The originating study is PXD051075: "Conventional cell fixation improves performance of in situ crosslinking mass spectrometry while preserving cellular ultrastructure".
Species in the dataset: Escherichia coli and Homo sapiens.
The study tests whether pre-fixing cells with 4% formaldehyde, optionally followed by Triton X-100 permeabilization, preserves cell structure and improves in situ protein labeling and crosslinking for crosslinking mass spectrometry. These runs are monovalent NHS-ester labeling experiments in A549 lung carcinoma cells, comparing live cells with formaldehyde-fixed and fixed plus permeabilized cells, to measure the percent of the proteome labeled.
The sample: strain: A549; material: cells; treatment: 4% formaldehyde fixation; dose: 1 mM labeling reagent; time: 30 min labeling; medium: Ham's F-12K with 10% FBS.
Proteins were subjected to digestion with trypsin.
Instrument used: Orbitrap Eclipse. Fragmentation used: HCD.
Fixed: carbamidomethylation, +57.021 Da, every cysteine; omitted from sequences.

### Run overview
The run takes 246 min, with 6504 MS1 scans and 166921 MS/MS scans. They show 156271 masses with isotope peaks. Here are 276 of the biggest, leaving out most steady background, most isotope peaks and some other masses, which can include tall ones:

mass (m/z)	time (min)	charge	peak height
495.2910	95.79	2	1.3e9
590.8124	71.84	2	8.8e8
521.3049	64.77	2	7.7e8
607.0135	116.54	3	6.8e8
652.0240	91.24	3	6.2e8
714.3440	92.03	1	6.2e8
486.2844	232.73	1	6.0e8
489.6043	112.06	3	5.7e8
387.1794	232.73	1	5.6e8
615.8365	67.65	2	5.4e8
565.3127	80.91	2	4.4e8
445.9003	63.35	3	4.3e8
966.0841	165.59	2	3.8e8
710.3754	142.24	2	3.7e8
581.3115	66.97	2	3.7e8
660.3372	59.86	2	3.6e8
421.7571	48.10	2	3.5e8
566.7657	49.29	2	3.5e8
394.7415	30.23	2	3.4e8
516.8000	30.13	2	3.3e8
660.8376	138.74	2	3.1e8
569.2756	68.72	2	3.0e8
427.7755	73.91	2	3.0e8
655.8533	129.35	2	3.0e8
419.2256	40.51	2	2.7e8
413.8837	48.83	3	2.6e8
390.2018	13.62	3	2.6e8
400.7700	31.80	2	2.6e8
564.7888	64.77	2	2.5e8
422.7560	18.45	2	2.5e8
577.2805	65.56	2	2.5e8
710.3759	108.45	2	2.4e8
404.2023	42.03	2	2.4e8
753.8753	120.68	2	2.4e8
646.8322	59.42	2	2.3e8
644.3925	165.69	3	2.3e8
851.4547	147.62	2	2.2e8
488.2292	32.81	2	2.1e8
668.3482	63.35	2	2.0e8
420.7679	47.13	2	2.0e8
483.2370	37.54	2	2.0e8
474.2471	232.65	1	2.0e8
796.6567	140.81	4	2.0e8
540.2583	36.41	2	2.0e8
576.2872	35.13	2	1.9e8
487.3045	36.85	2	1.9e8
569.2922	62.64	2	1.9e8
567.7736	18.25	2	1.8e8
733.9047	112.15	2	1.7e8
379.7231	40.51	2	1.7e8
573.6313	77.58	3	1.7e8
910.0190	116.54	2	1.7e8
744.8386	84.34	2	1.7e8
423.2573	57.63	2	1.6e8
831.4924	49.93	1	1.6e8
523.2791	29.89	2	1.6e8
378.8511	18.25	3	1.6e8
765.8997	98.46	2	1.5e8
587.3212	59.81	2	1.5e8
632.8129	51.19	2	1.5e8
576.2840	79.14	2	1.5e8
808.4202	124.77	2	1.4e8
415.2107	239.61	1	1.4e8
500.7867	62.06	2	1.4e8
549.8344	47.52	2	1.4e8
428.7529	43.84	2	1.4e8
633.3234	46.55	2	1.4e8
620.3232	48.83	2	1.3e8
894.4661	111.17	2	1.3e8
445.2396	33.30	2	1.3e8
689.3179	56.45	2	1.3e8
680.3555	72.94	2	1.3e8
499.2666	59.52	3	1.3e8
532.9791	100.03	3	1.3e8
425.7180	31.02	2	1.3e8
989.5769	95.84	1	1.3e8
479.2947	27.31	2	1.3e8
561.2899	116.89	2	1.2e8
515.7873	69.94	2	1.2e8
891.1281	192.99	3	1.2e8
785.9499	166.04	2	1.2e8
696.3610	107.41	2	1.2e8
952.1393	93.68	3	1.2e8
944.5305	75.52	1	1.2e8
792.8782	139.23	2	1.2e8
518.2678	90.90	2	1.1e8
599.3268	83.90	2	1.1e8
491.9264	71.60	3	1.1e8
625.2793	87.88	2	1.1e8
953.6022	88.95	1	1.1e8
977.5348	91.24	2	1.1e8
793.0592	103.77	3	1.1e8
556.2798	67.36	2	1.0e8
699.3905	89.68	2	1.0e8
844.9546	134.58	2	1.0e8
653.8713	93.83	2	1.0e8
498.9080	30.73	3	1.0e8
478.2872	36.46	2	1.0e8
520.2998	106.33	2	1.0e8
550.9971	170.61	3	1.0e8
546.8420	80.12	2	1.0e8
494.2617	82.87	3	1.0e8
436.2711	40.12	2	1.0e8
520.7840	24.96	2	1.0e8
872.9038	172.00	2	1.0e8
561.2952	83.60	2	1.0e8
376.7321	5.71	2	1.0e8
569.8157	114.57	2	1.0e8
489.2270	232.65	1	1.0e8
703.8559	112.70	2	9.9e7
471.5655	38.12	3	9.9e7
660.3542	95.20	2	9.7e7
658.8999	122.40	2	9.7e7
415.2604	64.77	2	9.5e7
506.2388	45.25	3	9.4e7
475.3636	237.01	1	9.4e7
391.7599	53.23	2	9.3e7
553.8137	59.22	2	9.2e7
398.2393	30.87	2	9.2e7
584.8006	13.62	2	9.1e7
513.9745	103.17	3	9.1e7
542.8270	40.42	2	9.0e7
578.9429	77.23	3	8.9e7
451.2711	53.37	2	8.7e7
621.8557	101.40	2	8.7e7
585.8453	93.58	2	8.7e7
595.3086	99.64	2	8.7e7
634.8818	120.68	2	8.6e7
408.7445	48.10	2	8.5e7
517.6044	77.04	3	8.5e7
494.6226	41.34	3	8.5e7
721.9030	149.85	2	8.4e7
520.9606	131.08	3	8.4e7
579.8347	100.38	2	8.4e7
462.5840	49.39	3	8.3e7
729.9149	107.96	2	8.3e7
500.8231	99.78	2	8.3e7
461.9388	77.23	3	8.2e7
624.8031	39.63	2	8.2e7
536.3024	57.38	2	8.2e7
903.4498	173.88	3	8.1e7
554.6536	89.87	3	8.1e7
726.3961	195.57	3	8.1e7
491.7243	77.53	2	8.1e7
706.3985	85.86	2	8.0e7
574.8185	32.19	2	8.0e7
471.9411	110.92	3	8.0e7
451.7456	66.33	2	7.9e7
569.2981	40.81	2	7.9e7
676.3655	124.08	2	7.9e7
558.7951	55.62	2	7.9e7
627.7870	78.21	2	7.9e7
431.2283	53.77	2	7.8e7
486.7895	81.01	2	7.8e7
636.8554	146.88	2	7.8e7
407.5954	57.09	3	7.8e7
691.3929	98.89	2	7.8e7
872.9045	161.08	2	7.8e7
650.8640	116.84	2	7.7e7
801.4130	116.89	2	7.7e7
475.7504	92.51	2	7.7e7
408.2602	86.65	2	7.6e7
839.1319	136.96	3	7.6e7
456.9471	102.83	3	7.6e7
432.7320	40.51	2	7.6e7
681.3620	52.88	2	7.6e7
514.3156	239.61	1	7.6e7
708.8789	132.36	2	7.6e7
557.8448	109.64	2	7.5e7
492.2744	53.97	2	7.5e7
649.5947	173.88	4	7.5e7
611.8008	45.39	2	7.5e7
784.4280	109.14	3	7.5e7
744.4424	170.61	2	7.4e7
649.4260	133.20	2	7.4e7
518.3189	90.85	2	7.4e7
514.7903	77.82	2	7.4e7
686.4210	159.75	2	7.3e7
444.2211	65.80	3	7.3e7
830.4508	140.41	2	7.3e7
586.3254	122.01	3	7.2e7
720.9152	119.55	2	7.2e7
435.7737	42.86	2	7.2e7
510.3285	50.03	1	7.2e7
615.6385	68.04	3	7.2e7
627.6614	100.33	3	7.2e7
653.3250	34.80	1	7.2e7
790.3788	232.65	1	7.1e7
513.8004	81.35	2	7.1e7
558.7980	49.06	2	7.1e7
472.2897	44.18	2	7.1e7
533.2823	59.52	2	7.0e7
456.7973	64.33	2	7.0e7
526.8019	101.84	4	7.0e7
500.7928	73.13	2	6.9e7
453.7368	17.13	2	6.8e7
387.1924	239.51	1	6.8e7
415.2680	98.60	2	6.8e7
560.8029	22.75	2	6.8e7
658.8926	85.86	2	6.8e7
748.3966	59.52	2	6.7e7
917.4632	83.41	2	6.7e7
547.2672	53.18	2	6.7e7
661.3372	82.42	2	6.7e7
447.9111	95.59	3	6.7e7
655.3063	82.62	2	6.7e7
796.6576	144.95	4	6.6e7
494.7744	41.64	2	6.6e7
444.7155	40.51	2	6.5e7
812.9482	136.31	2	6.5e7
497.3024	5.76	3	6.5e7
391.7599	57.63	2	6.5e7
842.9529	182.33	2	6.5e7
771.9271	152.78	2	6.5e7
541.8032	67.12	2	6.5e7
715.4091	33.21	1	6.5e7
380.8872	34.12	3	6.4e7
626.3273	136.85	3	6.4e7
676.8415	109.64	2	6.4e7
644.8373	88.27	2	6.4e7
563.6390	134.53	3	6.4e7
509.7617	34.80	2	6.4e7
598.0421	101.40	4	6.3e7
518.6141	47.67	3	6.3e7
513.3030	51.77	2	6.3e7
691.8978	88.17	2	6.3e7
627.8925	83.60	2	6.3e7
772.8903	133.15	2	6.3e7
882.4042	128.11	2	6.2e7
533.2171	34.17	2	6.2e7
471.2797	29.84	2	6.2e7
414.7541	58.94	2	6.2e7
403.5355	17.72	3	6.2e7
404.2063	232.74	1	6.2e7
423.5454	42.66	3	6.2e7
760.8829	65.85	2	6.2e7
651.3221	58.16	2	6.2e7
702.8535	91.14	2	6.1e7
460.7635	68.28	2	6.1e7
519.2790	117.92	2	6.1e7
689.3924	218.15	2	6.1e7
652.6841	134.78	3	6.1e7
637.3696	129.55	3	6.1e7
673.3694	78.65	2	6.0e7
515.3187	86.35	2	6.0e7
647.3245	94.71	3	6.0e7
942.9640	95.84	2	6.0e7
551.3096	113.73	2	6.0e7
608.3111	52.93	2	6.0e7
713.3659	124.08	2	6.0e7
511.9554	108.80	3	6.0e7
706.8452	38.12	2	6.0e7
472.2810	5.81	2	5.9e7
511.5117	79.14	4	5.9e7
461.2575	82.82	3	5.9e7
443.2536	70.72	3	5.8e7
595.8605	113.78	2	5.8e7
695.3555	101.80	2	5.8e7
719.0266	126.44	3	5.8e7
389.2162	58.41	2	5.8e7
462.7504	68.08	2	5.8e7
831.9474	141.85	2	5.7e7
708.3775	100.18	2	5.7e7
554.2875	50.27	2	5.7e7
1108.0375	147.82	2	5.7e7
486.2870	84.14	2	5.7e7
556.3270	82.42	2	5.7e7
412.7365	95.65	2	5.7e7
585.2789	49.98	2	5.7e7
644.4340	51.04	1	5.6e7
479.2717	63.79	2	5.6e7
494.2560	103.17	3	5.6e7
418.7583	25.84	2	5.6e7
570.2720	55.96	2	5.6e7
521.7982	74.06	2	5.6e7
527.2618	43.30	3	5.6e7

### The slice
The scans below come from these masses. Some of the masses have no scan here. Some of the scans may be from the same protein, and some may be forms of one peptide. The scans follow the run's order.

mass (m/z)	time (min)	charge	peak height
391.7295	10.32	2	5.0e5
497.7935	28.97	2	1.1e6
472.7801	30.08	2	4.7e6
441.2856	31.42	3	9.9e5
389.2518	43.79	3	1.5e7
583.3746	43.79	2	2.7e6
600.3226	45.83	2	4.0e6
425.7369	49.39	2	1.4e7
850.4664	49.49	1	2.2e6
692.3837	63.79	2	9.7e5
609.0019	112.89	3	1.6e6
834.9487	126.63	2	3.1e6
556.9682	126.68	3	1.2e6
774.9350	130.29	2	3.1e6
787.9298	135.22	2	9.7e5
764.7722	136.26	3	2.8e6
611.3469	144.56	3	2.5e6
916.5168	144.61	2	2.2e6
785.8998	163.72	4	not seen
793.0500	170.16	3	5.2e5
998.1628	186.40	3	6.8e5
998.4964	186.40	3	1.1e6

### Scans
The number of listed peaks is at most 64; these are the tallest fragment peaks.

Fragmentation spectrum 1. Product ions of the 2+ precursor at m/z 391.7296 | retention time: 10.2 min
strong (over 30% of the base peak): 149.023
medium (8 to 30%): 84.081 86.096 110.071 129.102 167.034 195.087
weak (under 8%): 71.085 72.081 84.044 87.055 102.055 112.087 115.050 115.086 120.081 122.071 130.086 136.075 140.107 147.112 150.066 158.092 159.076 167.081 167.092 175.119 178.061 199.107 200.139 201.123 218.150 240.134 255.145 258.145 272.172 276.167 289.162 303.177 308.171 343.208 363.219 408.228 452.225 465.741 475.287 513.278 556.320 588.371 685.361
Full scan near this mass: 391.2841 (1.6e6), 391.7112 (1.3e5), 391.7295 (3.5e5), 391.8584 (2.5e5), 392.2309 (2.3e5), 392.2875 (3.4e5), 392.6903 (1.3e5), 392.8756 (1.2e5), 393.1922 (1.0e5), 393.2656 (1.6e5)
Possible identities:
#1 GHLSGLAK: 0.99
Fragment annotation: y(1) at 147.11, y(2) at 218.15, y(5) at 475.29, y(6) at 588.37, y(7)²⁺ at 363.22, b(2) at 195.09, b(3) at 308.17, b(5) at 452.23, y(1)-H2O at 129.10, y(1)-NH3 at 130.09, y(2)-H2O at 200.14, y(2)-NH3 at 201.12, a(2) at 167.09, internal LSG-H2O at 240.13, internal LSG at 258.15, K-NH3 immonium at 84.08, L/I immonium at 86.10, H immonium at 110.07

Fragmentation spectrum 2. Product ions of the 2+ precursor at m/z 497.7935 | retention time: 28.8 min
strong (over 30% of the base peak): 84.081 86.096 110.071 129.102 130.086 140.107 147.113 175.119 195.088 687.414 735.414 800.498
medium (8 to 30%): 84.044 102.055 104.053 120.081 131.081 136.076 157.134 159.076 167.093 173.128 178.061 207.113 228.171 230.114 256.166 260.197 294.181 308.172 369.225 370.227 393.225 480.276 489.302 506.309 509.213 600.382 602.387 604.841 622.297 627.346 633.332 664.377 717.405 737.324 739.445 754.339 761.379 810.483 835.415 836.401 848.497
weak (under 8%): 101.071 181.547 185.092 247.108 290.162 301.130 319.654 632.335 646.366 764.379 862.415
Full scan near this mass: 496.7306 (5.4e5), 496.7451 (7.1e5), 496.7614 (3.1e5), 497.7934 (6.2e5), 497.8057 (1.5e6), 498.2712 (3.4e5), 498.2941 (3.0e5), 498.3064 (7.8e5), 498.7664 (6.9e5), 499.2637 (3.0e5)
Relative to scan 1, this peptide measures about 212.13 Da heavier. Shared peaks include scan 1's b(2) and b(3). Moved by the same mass: scan 1's y(5) to 687.41 (y(6) here), y(6) to 800.50 (y(7) here).
Possible identities:
#1 GHLSGLAK[Propionyl]R: 0.90
Fragment annotation: y(1) at 175.12, y(5) at 600.38, y(6) at 687.41, y(7) at 800.50, b(2) at 195.09, b(3) at 308.17, b(3)-H2O at 290.16, a(2) at 167.09, L/I immonium at 86.10, H immonium at 110.07

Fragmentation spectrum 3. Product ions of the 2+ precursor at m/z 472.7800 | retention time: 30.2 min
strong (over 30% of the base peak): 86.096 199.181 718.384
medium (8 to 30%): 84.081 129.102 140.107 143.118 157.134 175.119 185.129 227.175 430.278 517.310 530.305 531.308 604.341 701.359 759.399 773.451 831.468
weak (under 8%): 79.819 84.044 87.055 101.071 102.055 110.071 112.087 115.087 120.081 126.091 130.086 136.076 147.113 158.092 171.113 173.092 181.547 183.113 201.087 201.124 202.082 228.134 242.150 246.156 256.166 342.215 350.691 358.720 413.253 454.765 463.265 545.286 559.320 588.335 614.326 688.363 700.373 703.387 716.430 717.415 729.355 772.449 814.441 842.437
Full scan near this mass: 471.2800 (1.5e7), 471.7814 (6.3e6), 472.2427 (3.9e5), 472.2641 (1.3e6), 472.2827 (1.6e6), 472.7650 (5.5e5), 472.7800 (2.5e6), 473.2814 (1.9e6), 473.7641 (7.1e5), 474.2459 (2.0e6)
Possible identities:
#1 LLNSSK[Propionyl]AR: 0.90
Fragment annotation: y(1) at 175.12, y(2) at 246.16, y(3) at 430.28, y(4) at 517.31, y(5) at 604.34, y(6) at 718.38, y(7) at 831.47, b(2) at 227.18, y(1)-NH3 at 158.09, y(3)-NH3 at 413.25, y(6)-H2O at 700.37, y(6)-NH3 at 701.36, y(6)-H2O²⁺ at 350.69, y(7)-NH3 at 814.44, a(2) at 199.18, internal NS at 202.08, internal LN at 228.13, internal K[Propionyl]A at 256.17, L/I immonium at 86.10, N immonium at 87.06, R-NH3 immonium at 112.09

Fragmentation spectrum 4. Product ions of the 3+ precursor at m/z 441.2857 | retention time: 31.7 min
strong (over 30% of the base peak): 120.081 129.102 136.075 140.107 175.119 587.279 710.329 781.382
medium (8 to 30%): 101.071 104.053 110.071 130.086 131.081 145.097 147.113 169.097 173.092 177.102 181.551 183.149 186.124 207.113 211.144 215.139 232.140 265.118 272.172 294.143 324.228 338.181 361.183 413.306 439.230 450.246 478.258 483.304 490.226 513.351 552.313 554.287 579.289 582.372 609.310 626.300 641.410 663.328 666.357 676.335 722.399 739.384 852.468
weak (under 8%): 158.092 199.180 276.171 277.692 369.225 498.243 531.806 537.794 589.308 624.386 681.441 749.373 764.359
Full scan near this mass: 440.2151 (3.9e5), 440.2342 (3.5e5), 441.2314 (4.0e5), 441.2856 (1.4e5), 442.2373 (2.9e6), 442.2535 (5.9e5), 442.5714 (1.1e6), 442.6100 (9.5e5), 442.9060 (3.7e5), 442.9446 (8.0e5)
Possible identities:
#1 RAK[Propionyl]AVVQLKPR: 0.40
Fragment annotation: y(1) at 175.12, y(2) at 272.17, y(4) at 513.35, y(5) at 641.41, b(4) at 483.30, b(5) at 582.37, b(6) at 681.44, y(1)-NH3 at 158.09, y(5)-NH3 at 624.39, Q immonium at 101.07

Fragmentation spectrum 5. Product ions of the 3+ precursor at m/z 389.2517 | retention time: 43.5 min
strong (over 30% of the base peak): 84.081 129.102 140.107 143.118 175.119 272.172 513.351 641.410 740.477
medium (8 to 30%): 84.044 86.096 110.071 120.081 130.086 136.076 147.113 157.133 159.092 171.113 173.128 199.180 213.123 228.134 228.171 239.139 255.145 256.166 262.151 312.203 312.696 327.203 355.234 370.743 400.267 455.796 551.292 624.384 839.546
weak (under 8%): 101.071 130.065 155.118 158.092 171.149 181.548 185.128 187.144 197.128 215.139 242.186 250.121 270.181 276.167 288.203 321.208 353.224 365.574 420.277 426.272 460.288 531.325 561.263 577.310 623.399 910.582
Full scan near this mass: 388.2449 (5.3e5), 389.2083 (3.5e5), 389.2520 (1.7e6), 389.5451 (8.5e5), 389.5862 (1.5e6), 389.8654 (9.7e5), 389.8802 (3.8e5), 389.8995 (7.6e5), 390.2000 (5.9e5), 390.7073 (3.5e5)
Possible identities:
#1 AK[Propionyl]AVVQLKPR: 0.90
Fragment annotation: y(1) at 175.12, y(2) at 272.17, y(3) at 400.27, y(4) at 513.35, y(5) at 641.41, y(5)²⁺ at 321.21, y(6) at 740.48, y(6)²⁺ at 370.74, y(7) at 839.55, y(7)²⁺ at 420.28, y(8) at 910.58, y(8)²⁺ at 455.80, y(9)³⁺ at 365.57, b(2) at 256.17, b(3) at 327.20, b(4) at 426.27, y(1)-NH3 at 158.09, y(2)-NH3 at 255.15, y(5)-NH3 at 624.38, y(5)-NH3²⁺ at 312.70, b(2)-NH3 at 239.14, a(2) at 228.17, internal AV-CO at 143.12, internal AV at 171.11, internal VQ at 228.13, internal LK at 242.19, internal AVV at 270.18, internal K[Propionyl]AV at 355.23, Q-NH3 immonium at 84.04, K-NH3 immonium at 84.08, L/I immonium at 86.10, Q immonium at 101.07

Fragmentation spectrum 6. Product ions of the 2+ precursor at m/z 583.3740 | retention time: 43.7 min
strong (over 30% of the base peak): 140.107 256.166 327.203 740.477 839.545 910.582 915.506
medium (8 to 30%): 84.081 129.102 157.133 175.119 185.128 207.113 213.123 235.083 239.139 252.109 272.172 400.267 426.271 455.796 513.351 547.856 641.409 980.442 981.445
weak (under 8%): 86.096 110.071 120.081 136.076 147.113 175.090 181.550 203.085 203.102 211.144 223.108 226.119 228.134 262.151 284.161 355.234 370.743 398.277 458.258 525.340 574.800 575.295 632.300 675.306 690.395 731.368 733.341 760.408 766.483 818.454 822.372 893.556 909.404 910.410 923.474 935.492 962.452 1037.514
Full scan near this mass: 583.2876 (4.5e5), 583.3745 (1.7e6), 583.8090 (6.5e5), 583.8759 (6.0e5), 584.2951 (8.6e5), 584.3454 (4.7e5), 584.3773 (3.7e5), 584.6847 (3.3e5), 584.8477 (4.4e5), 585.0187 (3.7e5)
Same neutral mass as scan 5, in a different charge state and at about the same time. Shared peaks include scan 5's y(3), y(4), y(5), y(6), y(6)²⁺, y(7), y(8) and y(8)²⁺.
Possible identities:
#1 AK[Propionyl]AVVQLKPR: 0.90
Fragment annotation: y(1) at 175.12, y(2) at 272.17, y(3) at 400.27, y(4) at 513.35, y(5) at 641.41, y(6) at 740.48, y(6)²⁺ at 370.74, y(7) at 839.55, y(8) at 910.58, y(8)²⁺ at 455.80, y(9)²⁺ at 547.86, b(2) at 256.17, b(3) at 327.20, b(4) at 426.27, b(5) at 525.34, b(7) at 766.48, y(8)-NH3 at 893.56, b(2)-NH3 at 239.14, a(4) at 398.28, internal VQ at 228.13, internal K[Propionyl]AV at 355.23, K-NH3 immonium at 84.08, L/I immonium at 86.10

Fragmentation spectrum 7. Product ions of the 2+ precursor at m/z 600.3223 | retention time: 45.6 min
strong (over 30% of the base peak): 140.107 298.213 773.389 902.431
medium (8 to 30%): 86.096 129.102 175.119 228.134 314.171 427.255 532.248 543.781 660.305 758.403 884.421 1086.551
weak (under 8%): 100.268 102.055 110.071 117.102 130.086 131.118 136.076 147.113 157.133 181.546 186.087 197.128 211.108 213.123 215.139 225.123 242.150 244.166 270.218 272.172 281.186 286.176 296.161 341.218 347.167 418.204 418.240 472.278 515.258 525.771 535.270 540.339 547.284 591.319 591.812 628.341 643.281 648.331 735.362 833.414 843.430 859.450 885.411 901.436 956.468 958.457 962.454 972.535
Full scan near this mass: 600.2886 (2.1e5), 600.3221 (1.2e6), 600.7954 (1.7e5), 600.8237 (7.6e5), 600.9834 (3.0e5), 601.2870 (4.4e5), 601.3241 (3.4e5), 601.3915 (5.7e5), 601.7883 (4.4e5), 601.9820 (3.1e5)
Possible identities:
#1 IK[Propionyl]ELQNAGDR: 0.90
Fragment annotation: y(1) at 175.12, y(3) at 347.17, y(4) at 418.20, y(5) at 532.25, y(6) at 660.31, y(7) at 773.39, y(8) at 902.43, y(9) at 1086.55, y(9)²⁺ at 543.78, b(2) at 298.21, b(3) at 427.26, b(4) at 540.34, y(6)-NH3 at 643.28, y(8)-H2O at 884.42, y(8)-NH3 at 885.41, y(9)-NH3²⁺ at 535.27, b(2)-NH3 at 281.19, b(7)-H2O²⁺ at 418.24, a(2) at 270.22, precursor-H2O²⁺ at 591.32, precursor-NH3²⁺ at 591.81, internal NA at 186.09, internal LQ at 242.15, internal K[Propionyl]E-CO at 286.18, internal K[Propionyl]E-H2O at 296.16, internal K[Propionyl]E at 314.17, L/I immonium at 86.10, E immonium at 102.06

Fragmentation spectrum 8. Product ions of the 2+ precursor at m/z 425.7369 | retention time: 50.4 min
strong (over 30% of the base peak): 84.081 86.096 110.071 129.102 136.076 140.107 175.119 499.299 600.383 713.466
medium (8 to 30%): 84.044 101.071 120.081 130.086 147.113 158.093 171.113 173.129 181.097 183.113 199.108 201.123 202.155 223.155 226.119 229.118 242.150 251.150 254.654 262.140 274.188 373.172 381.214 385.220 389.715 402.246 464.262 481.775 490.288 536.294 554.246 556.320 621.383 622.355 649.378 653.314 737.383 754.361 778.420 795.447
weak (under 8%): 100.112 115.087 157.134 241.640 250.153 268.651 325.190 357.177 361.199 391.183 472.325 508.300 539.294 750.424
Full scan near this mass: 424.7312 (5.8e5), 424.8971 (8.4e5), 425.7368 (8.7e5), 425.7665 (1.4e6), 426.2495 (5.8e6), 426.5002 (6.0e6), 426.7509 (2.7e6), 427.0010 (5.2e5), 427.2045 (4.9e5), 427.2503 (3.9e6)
Possible identities:
#1 LDLQYAK: 0.90
Fragment annotation: y(1) at 147.11, y(3) at 381.21, y(5) at 622.36, y(6) at 737.38, b(2) at 229.12, y(1)-H2O at 129.10, y(1)-NH3 at 130.09, a(2) at 201.12, Q-NH3 immonium at 84.04, K-NH3 immonium at 84.08, L/I immonium at 86.10, Q immonium at 101.07, Y immonium at 136.08

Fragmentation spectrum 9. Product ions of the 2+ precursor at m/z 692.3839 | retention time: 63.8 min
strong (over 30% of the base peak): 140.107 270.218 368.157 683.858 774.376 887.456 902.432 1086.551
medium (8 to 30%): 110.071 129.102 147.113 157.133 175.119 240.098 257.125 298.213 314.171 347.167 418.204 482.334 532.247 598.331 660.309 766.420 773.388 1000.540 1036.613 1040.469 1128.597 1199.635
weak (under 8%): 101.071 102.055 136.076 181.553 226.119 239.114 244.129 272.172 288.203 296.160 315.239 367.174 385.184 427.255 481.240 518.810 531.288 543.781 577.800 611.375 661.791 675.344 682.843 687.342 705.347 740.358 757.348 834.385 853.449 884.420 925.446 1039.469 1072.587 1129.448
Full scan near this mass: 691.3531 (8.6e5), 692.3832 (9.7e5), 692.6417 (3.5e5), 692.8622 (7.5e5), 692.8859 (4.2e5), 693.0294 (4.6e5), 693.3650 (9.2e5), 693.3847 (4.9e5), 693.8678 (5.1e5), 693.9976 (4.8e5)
Compared with scan 7, this peptide measures about 184.12 Da heavier. Shared peaks include that scan's y(3), y(4), y(5), y(6), y(7), y(8), y(9) and y(9)²⁺. Moved by the same mass: that scan's b(2) to 482.33 (b(3) here), b(3) to 611.38 (b(4) here).
Possible identities:
#1 K[Propionyl]IK[Propionyl]ELQNAGDR: 0.90
Fragment annotation: y(1) at 175.12, y(3) at 347.17, y(4) at 418.20, y(5) at 532.25, y(6) at 660.31, y(7) at 773.39, y(8) at 902.43, y(9) at 1086.55, y(9)²⁺ at 543.78, y(10) at 1199.64, b(2) at 298.21, b(3) at 482.33, b(4) at 611.38, y(8)-H2O at 884.42, a(1) at 157.13, a(2) at 270.22, internal K[Propionyl]E-H2O at 296.16, internal K[Propionyl]E at 314.17, internal IK[Propionyl]E at 427.26, Q immonium at 101.07, E immonium at 102.06

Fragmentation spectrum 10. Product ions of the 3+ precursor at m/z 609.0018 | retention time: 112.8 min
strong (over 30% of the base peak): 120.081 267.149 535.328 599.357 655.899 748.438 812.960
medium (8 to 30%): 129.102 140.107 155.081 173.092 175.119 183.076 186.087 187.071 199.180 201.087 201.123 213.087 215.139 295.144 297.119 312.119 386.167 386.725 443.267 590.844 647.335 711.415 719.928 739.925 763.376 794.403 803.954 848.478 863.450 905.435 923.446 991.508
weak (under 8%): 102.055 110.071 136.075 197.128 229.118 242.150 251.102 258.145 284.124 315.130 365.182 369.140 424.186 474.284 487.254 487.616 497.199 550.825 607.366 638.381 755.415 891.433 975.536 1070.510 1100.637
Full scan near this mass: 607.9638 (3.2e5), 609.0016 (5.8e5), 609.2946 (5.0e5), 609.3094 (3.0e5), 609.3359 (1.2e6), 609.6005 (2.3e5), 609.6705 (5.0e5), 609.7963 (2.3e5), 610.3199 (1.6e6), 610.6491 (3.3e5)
Possible identities:
#1 EAEGQLQK[Propionyl]LQEALRR: 0.90
Fragment annotation: y(1) at 175.12, y(6)²⁺ at 386.73, y(7)²⁺ at 443.27, y(8)²⁺ at 535.33, y(9)²⁺ at 599.36, y(10)²⁺ at 655.90, y(11)²⁺ at 719.93, y(12)²⁺ at 748.44, y(13)²⁺ at 812.96, y(14)²⁺ at 848.48, b(2) at 201.09, y(6)-NH3 at 755.42, y(9)-NH3²⁺ at 590.84, y(11)-NH3²⁺ at 711.42, y(12)-NH3²⁺ at 739.93, y(13)-H2O²⁺ at 803.95, b(2)-H2O at 183.08, b(3)-H2O at 312.12, b(4)-H2O at 369.14, b(5)-H2O at 497.20, b(8)-NH3 at 923.45, a(1) at 102.06, a(2) at 173.09, internal GQ at 186.09, internal EG at 187.07, internal QL at 242.15, internal EGQ-H2O at 297.12, internal EGQ at 315.13, internal AEGQ at 386.17

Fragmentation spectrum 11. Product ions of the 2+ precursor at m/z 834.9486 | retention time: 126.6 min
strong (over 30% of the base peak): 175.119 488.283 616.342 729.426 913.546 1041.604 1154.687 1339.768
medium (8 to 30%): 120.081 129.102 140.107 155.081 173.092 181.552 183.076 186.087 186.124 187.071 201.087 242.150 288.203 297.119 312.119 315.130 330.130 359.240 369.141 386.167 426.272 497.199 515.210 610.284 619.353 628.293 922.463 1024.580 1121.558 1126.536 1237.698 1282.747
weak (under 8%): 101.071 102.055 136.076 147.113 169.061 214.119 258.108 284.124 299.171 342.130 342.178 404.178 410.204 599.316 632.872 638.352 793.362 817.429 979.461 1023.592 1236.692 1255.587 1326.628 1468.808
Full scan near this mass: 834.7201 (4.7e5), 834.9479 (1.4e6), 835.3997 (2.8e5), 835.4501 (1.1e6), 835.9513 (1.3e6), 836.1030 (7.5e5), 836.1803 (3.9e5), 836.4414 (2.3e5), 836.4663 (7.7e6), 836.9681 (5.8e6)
Possible identities:
#1 EAEGQLQK[Propionyl]LQEALR: 0.90
Fragment annotation: y(1) at 175.12, y(2) at 288.20, y(3) at 359.24, y(4) at 488.28, y(5) at 616.34, y(6) at 729.43, y(7) at 913.55, y(8) at 1041.60, y(9) at 1154.69, y(10) at 1282.75, y(11) at 1339.77, y(12) at 1468.81, b(2) at 201.09, b(3) at 330.13, b(5) at 515.21, b(6) at 628.29, y(5)-NH3 at 599.32, y(8)-H2O at 1023.59, y(8)-NH3 at 1024.58, y(10)-H2O²⁺ at 632.87, b(2)-H2O at 183.08, b(3)-H2O at 312.12, b(4)-H2O at 369.14, b(5)-H2O at 497.20, b(6)-H2O at 610.28, b(8)-H2O at 922.46, a(1) at 102.06, a(2) at 173.09, internal EG-H2O at 169.06, internal GQ at 186.09, internal EG at 187.07, internal QL at 242.15, internal QE at 258.11, internal EGQ-H2O at 297.12, internal GQL at 299.17, internal EGQ at 315.13, internal AEGQ at 386.17, internal LQK[Propionyl] at 426.27, Q immonium at 101.07

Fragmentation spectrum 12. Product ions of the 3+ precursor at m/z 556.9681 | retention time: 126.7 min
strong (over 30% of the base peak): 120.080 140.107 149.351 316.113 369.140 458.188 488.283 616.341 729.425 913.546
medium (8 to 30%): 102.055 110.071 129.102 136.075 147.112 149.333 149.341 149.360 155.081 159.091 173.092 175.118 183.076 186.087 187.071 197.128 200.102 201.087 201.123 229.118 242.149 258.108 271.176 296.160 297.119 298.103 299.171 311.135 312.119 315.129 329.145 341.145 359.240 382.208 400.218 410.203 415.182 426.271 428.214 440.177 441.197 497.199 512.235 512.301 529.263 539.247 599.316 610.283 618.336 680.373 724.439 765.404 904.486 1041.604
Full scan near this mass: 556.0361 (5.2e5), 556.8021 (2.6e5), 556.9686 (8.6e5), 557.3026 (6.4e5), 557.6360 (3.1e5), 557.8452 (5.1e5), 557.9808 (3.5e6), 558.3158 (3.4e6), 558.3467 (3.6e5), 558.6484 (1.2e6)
Same neutral mass as scan 11, at another charge and at about the same time. Recurring here: that scan's b(2), y(1), y(3), y(4), y(5), y(6), y(7) and y(8).
Possible identities:
#1 EAEGQLQK[Propionyl]LQEALR: 0.90
Fragment annotation: y(1) at 175.12, y(3) at 359.24, y(4) at 488.28, y(5) at 616.34, y(6) at 729.43, y(7) at 913.55, y(8) at 1041.60, b(2) at 201.09, y(2)-NH3 at 271.18, y(5)-NH3 at 599.32, y(8)-H2O²⁺ at 512.30, b(2)-H2O at 183.08, b(3)-H2O at 312.12, b(4)-H2O at 369.14, b(5)-H2O at 497.20, b(6)-H2O at 610.28, a(1) at 102.06, a(2) at 173.09, internal AEG at 258.11, internal EGQ-H2O at 297.12, internal GQL at 299.17, internal QEA-H2O at 311.14, internal EGQ at 315.13, internal QEA at 329.15, internal LQK[Propionyl] at 426.27, internal EGQL at 428.21

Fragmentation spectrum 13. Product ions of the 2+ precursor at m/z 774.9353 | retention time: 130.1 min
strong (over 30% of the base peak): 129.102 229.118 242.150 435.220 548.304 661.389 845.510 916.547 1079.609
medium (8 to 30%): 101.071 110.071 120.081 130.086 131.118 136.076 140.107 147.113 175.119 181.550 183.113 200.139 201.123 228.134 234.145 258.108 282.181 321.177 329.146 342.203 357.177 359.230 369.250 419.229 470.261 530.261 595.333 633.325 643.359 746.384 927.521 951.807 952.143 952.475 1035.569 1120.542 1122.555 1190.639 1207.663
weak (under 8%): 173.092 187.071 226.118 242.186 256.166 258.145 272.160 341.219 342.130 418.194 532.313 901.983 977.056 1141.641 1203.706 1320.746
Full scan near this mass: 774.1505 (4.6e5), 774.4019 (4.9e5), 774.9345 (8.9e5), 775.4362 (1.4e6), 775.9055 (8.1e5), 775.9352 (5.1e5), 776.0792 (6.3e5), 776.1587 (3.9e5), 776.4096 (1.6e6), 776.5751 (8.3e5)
Against scan 8, the neutral mass is about 698.40 Da heavier. The peaks in common include that scan's b(2) and y(1). Shifted by that mass: scan 8's y(3) to 1079.61 (y(9) here), y(5) to 1320.75 (y(11) here).
Possible identities:
#1 LDLQYAK[Propionyl]LLNSSK: 0.90
Fragment annotation: y(1) at 147.11, y(2) at 234.15, y(3) at 321.18, y(4) at 435.22, y(5) at 548.30, y(6) at 661.39, y(7) at 845.51, y(8) at 916.55, y(9) at 1079.61, y(10) at 1207.66, y(11) at 1320.75, b(2) at 229.12, b(3) at 342.20, b(4) at 470.26, b(5) at 633.33, y(1)-H2O at 129.10, y(1)-NH3 at 130.09, y(4)-NH3 at 418.19, y(10)-NH3 at 1190.64, y(10)-H2O²⁺ at 595.33, a(2) at 201.12, internal LN-CO at 200.14, internal LN at 228.13, internal LQ at 242.15, internal AK[Propionyl] at 256.17, internal LLN at 341.22, internal DLQ at 357.18, internal AK[Propionyl]L at 369.25, internal YAK[Propionyl] at 419.23, internal YAK[Propionyl]L at 532.31, Q immonium at 101.07, Y immonium at 136.08

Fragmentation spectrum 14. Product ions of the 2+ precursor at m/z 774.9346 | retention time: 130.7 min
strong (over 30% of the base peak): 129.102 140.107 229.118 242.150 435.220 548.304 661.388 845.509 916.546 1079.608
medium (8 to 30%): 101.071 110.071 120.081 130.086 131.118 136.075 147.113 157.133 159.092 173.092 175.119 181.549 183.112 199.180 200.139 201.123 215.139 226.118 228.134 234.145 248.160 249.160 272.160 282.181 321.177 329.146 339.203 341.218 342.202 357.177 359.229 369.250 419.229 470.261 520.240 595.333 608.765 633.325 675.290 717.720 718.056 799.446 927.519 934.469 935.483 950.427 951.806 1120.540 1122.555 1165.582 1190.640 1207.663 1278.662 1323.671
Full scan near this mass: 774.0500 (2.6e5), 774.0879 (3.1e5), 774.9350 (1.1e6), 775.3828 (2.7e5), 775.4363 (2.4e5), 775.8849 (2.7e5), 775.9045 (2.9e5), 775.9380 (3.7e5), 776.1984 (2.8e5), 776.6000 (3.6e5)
The same precursor as scan 13. Recurring here: that scan's y(3), y(4), y(5), y(6), y(7), y(8), y(9) and y(10).
Possible identities:
#1 LDLQYAK[Propionyl]LLNSSK: 0.90
Fragment annotation: y(1) at 147.11, y(2) at 234.15, y(3) at 321.18, y(4) at 435.22, y(5) at 548.30, y(6) at 661.39, y(7) at 845.51, y(8) at 916.55, y(9) at 1079.61, y(10) at 1207.66, b(2) at 229.12, b(3) at 342.20, b(4) at 470.26, b(5) at 633.33, y(1)-H2O at 129.10, y(1)-NH3 at 130.09, y(10)-NH3 at 1190.64, y(10)-H2O²⁺ at 595.33, a(2) at 201.12, internal LN-CO at 200.14, internal LN at 228.13, internal LQ at 242.15, internal LLN at 341.22, internal DLQ at 357.18, internal AK[Propionyl]L at 369.25, internal YAK[Propionyl] at 419.23, internal DLQY at 520.24, Q immonium at 101.07, Y immonium at 136.08

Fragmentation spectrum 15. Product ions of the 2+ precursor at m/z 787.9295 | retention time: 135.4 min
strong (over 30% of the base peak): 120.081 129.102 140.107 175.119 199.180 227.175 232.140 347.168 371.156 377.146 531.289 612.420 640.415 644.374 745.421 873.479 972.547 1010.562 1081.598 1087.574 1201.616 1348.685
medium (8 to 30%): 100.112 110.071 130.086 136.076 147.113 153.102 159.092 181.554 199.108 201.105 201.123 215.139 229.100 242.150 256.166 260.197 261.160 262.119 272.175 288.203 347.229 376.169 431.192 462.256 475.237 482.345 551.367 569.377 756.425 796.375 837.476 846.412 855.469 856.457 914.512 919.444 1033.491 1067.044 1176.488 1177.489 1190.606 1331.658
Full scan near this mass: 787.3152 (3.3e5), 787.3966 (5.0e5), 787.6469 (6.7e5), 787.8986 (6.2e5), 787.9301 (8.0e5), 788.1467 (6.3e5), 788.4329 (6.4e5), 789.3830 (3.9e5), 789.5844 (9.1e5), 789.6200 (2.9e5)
Possible identities:
#1 LLFNDVQTLK[Propionyl]DGR: 0.90
Fragment annotation: y(1) at 175.12, y(2) at 232.14, y(3) at 347.17, y(4) at 531.29, y(5) at 644.37, y(6) at 745.42, y(7) at 873.48, y(8) at 972.55, y(9) at 1087.57, y(10) at 1201.62, y(11) at 1348.69, b(2) at 227.18, y(7)-H2O at 855.47, y(7)-NH3 at 856.46, y(11)-NH3 at 1331.66, a(2) at 199.18, internal TL at 215.14, internal LF at 261.16, internal FN at 262.12, internal FND at 377.15, F immonium at 120.08

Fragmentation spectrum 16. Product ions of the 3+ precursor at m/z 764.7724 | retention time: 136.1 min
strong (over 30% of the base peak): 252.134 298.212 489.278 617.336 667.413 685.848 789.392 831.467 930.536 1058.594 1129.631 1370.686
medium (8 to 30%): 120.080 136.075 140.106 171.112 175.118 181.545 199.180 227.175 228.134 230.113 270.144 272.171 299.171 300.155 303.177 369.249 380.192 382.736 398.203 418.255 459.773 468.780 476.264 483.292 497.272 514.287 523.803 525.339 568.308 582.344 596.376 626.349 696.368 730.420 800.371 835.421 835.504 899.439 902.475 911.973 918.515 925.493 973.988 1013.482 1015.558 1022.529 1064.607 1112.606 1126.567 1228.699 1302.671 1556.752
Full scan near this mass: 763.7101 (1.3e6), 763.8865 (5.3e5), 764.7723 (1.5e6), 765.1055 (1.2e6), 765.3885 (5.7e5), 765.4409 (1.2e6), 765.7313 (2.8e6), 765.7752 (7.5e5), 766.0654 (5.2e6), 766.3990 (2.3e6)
Possible identities:
#1 LK[Propionyl]AGVAAPATQVAQVTLQSVQR: 0.80
Fragment annotation: y(1) at 175.12, y(2) at 303.18, y(4) at 489.28, y(5) at 617.34, y(6) at 730.42, y(7) at 831.47, y(8) at 930.54, y(9) at 1058.59, y(10) at 1129.63, y(11) at 1228.70, b(2) at 298.21, b(3) at 369.25, b(5) at 525.34, b(6) at 596.38, b(7) at 667.41, b(8)²⁺ at 382.74, b(9) at 835.50, b(9)²⁺ at 418.26, b(10)²⁺ at 468.78, b(11) at 1064.61, b(12)²⁺ at 582.34, y(10)-NH3 at 1112.61, b(10)-H2O²⁺ at 459.77, b(11)-H2O²⁺ at 523.80, internal VA at 171.11, internal QV at 228.13, internal TQ at 230.11, internal PAT-H2O at 252.13, internal PAT at 270.14, internal QVA at 299.17, internal PATQ at 398.20, internal PATQV at 497.27, internal PATQVA at 568.31

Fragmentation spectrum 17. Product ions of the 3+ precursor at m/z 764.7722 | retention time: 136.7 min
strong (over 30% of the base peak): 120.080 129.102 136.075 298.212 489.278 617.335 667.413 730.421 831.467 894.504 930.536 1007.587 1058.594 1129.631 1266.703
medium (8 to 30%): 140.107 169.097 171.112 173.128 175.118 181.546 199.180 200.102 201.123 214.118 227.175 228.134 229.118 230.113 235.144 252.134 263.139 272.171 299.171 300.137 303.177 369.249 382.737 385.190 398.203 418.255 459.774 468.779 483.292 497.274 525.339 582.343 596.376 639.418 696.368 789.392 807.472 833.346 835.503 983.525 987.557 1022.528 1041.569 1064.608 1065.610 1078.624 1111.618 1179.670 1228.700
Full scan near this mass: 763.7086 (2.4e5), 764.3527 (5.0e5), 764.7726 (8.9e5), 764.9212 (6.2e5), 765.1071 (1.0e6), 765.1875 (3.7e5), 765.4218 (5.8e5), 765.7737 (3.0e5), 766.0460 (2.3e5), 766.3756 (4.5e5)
Possible identities:
#1 LK[Propionyl]AGVAAPATQVAQVTLQSVQR: 0.85
Fragment annotation: y(1) at 175.12, y(2) at 303.18, y(4) at 489.28, y(5) at 617.34, y(6) at 730.42, y(7) at 831.47, y(8) at 930.54, y(9) at 1058.59, y(10) at 1129.63, y(11) at 1228.70, b(2) at 298.21, b(3) at 369.25, b(5) at 525.34, b(6) at 596.38, b(7) at 667.41, b(8)²⁺ at 382.74, b(9) at 835.50, b(9)²⁺ at 418.26, b(10)²⁺ at 468.78, b(11) at 1064.61, b(12)²⁺ at 582.34, y(9)-NH3 at 1041.57, y(10)-H2O at 1111.62, b(10)-H2O²⁺ at 459.77, a(7) at 639.42, internal AP at 169.10, internal VA at 171.11, internal VT-CO at 173.13, internal AQ at 200.10, internal VT at 201.12, internal QV at 228.13, internal TQ at 230.11, internal QVA at 299.17, internal PATQ at 398.20, internal PATQV at 497.27, b(11) iso1 at 1065.61

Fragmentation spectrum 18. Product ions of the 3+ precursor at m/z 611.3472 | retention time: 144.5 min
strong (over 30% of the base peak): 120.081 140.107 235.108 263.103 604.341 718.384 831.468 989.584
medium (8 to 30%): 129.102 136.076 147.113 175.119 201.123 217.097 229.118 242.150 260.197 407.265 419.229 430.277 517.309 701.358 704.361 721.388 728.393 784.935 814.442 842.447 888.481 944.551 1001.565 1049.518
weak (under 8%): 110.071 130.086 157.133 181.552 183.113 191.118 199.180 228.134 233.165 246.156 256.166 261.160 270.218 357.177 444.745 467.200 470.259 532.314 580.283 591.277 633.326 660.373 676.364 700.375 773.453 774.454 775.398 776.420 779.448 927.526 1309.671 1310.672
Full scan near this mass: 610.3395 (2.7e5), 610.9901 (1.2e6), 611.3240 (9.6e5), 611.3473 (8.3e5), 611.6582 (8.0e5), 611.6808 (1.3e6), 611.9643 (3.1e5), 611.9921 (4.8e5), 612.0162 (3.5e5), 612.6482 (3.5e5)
Relative to scan 13, this peptide measures about 283.16 Da heavier. Shared peaks include scan 13's b(2), b(4) and b(5). Shifted by that mass: that scan's y(1) to 430.28 (y(3) here), y(2) to 517.31 (y(4) here), y(3) to 604.34 (y(5) here), y(4) to 718.38 (y(6) here), y(5) to 831.47 (y(7) here).
Possible identities:
#1 LDLQYAK[Propionyl]LLNSSK[Propionyl]AR: 0.90
Fragment annotation: y(1) at 175.12, y(2) at 246.16, y(3) at 430.28, y(4) at 517.31, y(5) at 604.34, y(6) at 718.38, y(7) at 831.47, y(8) at 944.55, b(2) at 229.12, b(4) at 470.26, b(5) at 633.33, b(6) at 704.36, b(7) at 888.48, b(7)²⁺ at 444.75, b(8) at 1001.57, y(6)-H2O at 700.38, y(6)-NH3 at 701.36, y(7)-NH3 at 814.44, y(8)-NH3 at 927.53, b(13)-H2O²⁺ at 784.94, a(2) at 201.12, a(6) at 676.36, internal LN at 228.13, internal YA at 235.11, internal LQ at 242.15, internal AK[Propionyl] at 256.17, internal DLQ at 357.18, internal YAK[Propionyl] at 419.23, internal YAK[Propionyl]L at 532.31, Y immonium at 136.08

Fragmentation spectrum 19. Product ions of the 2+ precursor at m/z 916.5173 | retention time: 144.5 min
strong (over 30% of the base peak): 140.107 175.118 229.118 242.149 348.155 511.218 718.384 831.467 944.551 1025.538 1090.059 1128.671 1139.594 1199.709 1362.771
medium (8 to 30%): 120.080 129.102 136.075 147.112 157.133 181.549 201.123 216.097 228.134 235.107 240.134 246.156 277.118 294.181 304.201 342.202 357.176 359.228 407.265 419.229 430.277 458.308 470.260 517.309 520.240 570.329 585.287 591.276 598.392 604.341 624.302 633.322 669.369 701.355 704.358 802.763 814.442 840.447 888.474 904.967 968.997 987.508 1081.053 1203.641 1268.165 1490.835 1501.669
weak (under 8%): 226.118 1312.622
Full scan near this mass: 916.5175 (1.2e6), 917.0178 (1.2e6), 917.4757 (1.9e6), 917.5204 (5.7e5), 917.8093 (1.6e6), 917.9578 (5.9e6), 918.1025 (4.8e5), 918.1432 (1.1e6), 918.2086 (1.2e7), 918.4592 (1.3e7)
Same neutral mass as scan 18, in a different charge state and at about the same time. The peaks in common include scan 18's y(1), y(2), y(3), y(4), y(5), y(6), y(7) and y(8).
Possible identities:
#1 LDLQYAK[Propionyl]LLNSSK[Propionyl]AR: 0.90
Fragment annotation: y(1) at 175.12, y(2) at 246.16, y(3) at 430.28, y(4) at 517.31, y(5) at 604.34, y(6) at 718.38, y(7) at 831.47, y(8) at 944.55, y(9) at 1128.67, y(10) at 1199.71, y(11) at 1362.77, y(12) at 1490.84, b(2) at 229.12, b(3) at 342.20, b(4) at 470.26, b(5) at 633.32, b(6) at 704.36, b(7) at 888.47, y(6)-NH3 at 701.36, y(7)-NH3 at 814.44, a(2) at 201.12, internal LN at 228.13, internal YA at 235.11, internal LQ at 242.15, internal DLQ at 357.18, internal YAK[Propionyl] at 419.23, internal DLQY at 520.24, Y immonium at 136.08

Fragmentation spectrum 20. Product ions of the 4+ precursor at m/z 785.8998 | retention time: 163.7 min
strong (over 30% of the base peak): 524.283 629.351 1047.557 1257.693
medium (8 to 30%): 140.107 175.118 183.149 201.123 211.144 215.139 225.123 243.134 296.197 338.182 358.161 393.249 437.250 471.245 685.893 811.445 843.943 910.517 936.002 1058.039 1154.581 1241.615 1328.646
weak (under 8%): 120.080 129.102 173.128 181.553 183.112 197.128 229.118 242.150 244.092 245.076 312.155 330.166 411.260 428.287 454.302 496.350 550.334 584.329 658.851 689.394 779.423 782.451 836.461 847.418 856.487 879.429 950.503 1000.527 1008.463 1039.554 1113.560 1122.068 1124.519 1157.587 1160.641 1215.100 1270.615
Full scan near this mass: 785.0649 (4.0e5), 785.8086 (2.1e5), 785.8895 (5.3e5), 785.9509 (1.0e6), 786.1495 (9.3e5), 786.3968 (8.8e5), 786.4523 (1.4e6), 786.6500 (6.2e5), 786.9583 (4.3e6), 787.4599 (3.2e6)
Possible identities:
#1 LEDLLQDAQDEK[Propionyl]EQLNEYKGHLSGLAK: 0.90
Fragment annotation: y(8) at 782.45, y(12)²⁺ at 658.85, y(14)²⁺ at 779.42, y(15)²⁺ at 843.94, y(16)²⁺ at 936.00, y(17)²⁺ at 1000.53, y(18)²⁺ at 1058.04, y(19)²⁺ at 1122.07, y(20)²⁺ at 1157.59, y(21)²⁺ at 1215.10, b(2) at 243.13, b(3) at 358.16, b(4) at 471.25, b(5) at 584.33, y(1)-H2O at 129.10, y(2)-NH3 at 201.12, y(19)-NH3²⁺ at 1113.56, y(22)-NH3²⁺ at 1270.62, b(2)-H2O at 225.12, b(10)-NH3 at 1124.52, a(2) at 215.14, a(3) at 330.17, internal GLA at 242.15, internal HLS at 338.18

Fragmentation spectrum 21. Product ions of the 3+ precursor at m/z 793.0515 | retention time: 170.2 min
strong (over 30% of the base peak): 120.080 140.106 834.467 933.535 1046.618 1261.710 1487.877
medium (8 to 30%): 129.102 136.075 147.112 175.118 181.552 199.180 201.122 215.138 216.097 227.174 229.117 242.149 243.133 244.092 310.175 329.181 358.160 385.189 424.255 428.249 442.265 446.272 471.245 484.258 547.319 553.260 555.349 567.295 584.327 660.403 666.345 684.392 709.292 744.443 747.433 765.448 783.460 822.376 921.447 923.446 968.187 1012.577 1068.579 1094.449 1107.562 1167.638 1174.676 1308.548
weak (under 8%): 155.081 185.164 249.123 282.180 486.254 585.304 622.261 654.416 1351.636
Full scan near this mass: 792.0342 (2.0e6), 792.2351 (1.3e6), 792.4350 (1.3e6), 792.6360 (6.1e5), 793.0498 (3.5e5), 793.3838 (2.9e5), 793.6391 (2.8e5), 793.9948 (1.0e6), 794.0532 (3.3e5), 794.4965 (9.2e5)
Against scan 20, the neutral mass is about 763.44 Da lighter. Recurring here: that scan's b(2), b(3), b(4) and b(5).
Possible identities:
#1 LEDLLQDAQDEK[Propionyl]EQLNEYK: 0.90
Fragment annotation: y(1) at 147.11, y(2) at 310.18, y(4) at 553.26, y(5) at 666.35, y(7) at 923.45, y(8) at 1107.56, y(10) at 1351.64, b(2) at 243.13, b(3) at 358.16, b(4) at 471.25, b(5) at 584.33, y(1)-H2O at 129.10, a(2) at 215.14, Y immonium at 136.08

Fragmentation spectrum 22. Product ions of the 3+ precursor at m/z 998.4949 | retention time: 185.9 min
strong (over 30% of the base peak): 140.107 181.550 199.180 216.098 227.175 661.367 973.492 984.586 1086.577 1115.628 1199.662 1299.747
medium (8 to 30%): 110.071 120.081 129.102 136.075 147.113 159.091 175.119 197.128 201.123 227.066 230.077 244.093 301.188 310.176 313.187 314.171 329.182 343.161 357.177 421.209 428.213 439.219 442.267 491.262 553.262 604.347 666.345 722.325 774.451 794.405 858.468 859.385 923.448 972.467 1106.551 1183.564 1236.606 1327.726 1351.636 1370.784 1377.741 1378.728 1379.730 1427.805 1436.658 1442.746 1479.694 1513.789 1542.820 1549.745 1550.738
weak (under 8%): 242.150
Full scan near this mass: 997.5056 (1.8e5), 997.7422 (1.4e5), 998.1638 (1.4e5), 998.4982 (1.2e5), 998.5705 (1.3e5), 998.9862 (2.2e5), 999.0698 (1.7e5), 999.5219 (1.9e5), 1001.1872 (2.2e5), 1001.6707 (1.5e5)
Possible identities:
#1 SATVTRLEDLLQDAQDEK[Propionyl]EQLNEYK as its M+1 isotope: 0.90
Fragment annotation: y(1) at 147.11, y(2) at 310.18, y(3) at 439.22, y(4) at 553.26, y(5) at 666.35, y(6) at 794.41, y(7) at 923.45, y(9) at 1236.61, y(10) at 1351.64, y(11) at 1479.69, y(12) at 1550.74, b(8) at 858.47, b(9) at 973.49, b(10) at 1086.58, b(11) at 1199.66, b(12) at 1327.73, b(13) at 1442.75, b(14) at 1513.79, y(1)-H2O at 129.10, y(3)-H2O at 421.21, internal LQD at 357.18, internal LQDA at 428.21, Y immonium at 136.08

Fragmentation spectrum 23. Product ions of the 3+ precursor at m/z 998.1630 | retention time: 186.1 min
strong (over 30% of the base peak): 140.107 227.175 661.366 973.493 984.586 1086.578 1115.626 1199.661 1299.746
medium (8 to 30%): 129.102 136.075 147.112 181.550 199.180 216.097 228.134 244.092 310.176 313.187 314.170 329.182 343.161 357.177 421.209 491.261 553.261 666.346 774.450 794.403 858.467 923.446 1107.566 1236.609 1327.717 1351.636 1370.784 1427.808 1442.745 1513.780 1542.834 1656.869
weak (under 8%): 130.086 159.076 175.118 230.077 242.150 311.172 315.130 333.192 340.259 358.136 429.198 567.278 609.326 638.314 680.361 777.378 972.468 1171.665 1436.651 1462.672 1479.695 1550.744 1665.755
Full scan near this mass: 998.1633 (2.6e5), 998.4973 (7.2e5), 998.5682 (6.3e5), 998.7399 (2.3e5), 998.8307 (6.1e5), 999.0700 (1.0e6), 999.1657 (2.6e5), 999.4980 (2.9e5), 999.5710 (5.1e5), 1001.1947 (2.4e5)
Against scan 21, this peptide measures about 615.33 Da heavier. Recurring here: that scan's y(1), y(2), y(4), y(5), y(7), y(8) and y(10). Moved by the same mass: scan 21's b(2) to 858.47 (b(8) here), b(3) to 973.49 (b(9) here), b(4) to 1086.58 (b(10) here), b(5) to 1199.66 (b(11) here).
Possible identities:
#1 SATVTRLEDLLQDAQDEK[Propionyl]EQLNEYK: 0.90
Fragment annotation: y(1) at 147.11, y(2) at 310.18, y(4) at 553.26, y(5) at 666.35, y(6) at 794.40, y(7) at 923.45, y(8) at 1107.57, y(9) at 1236.61, y(10) at 1351.64, y(11) at 1479.70, y(12) at 1550.74, y(13) at 1665.76, b(2) at 159.08, b(8) at 858.47, b(9) at 973.49, b(10) at 1086.58, b(11) at 1199.66, b(12) at 1327.72, b(13) at 1442.75, b(14) at 1513.78, y(1)-H2O at 129.10, y(1)-NH3 at 130.09, y(3)-H2O at 421.21, y(6)-NH3 at 777.38, y(11)-NH3 at 1462.67, a(11) at 1171.67, internal QDA at 315.13, internal LQD at 357.18, internal DEK[Propionyl] at 429.20, Y immonium at 136.08

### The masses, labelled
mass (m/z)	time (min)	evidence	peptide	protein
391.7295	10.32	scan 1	GHLSGLAK	PLEC
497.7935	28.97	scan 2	GHLSGLAK[Propionyl]R	PLEC
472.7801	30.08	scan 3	LLNSSK[Propionyl]AR	PLEC
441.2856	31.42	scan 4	RAK[Propionyl]AVVQLKPR (only a guess)	PLEC, if the peptide is right
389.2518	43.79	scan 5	AK[Propionyl]AVVQLKPR	PLEC
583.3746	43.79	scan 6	AK[Propionyl]AVVQLKPR	PLEC
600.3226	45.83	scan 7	IK[Propionyl]ELQNAGDR	PLEC
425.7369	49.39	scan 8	LDLQYAK	PLEC
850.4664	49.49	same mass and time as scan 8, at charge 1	LDLQYAK	PLEC
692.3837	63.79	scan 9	K[Propionyl]IK[Propionyl]ELQNAGDR	PLEC
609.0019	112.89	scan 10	EAEGQLQK[Propionyl]LQEALRR	PLEC
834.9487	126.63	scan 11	EAEGQLQK[Propionyl]LQEALR	PLEC
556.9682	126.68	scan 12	EAEGQLQK[Propionyl]LQEALR	PLEC
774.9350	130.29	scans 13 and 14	LDLQYAK[Propionyl]LLNSSK	PLEC
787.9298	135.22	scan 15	LLFNDVQTLK[Propionyl]DGR	PLEC
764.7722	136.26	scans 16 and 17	LK[Propionyl]AGVAAPATQVAQVTLQSVQR	PLEC
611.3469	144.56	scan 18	LDLQYAK[Propionyl]LLNSSK[Propionyl]AR	PLEC
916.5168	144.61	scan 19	LDLQYAK[Propionyl]LLNSSK[Propionyl]AR	PLEC
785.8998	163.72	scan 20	LEDLLQDAQDEK[Propionyl]EQLNEYKGHLSGLAK	PLEC
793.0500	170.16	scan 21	LEDLLQDAQDEK[Propionyl]EQLNEYK	PLEC
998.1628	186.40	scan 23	SATVTRLEDLLQDAQDEK[Propionyl]EQLNEYK	PLEC
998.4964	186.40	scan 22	SATVTRLEDLLQDAQDEK[Propionyl]EQLNEYK as its M+1 isotope	PLEC

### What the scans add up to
- Scans 1, 2, 3, 5, 6, 7, 8, 9, 10, 11, 12, 13, 14, 15, 17, 18, 19, 20, 21, 22 and 23: 16 peptides of Plectin (PLEC, Q15149). These scans cover residues 588-600, 629-650, 734-748, 808-818, 870-884 and 891-934 of its 4684 residues. Scans 4 and 16 may belong here too.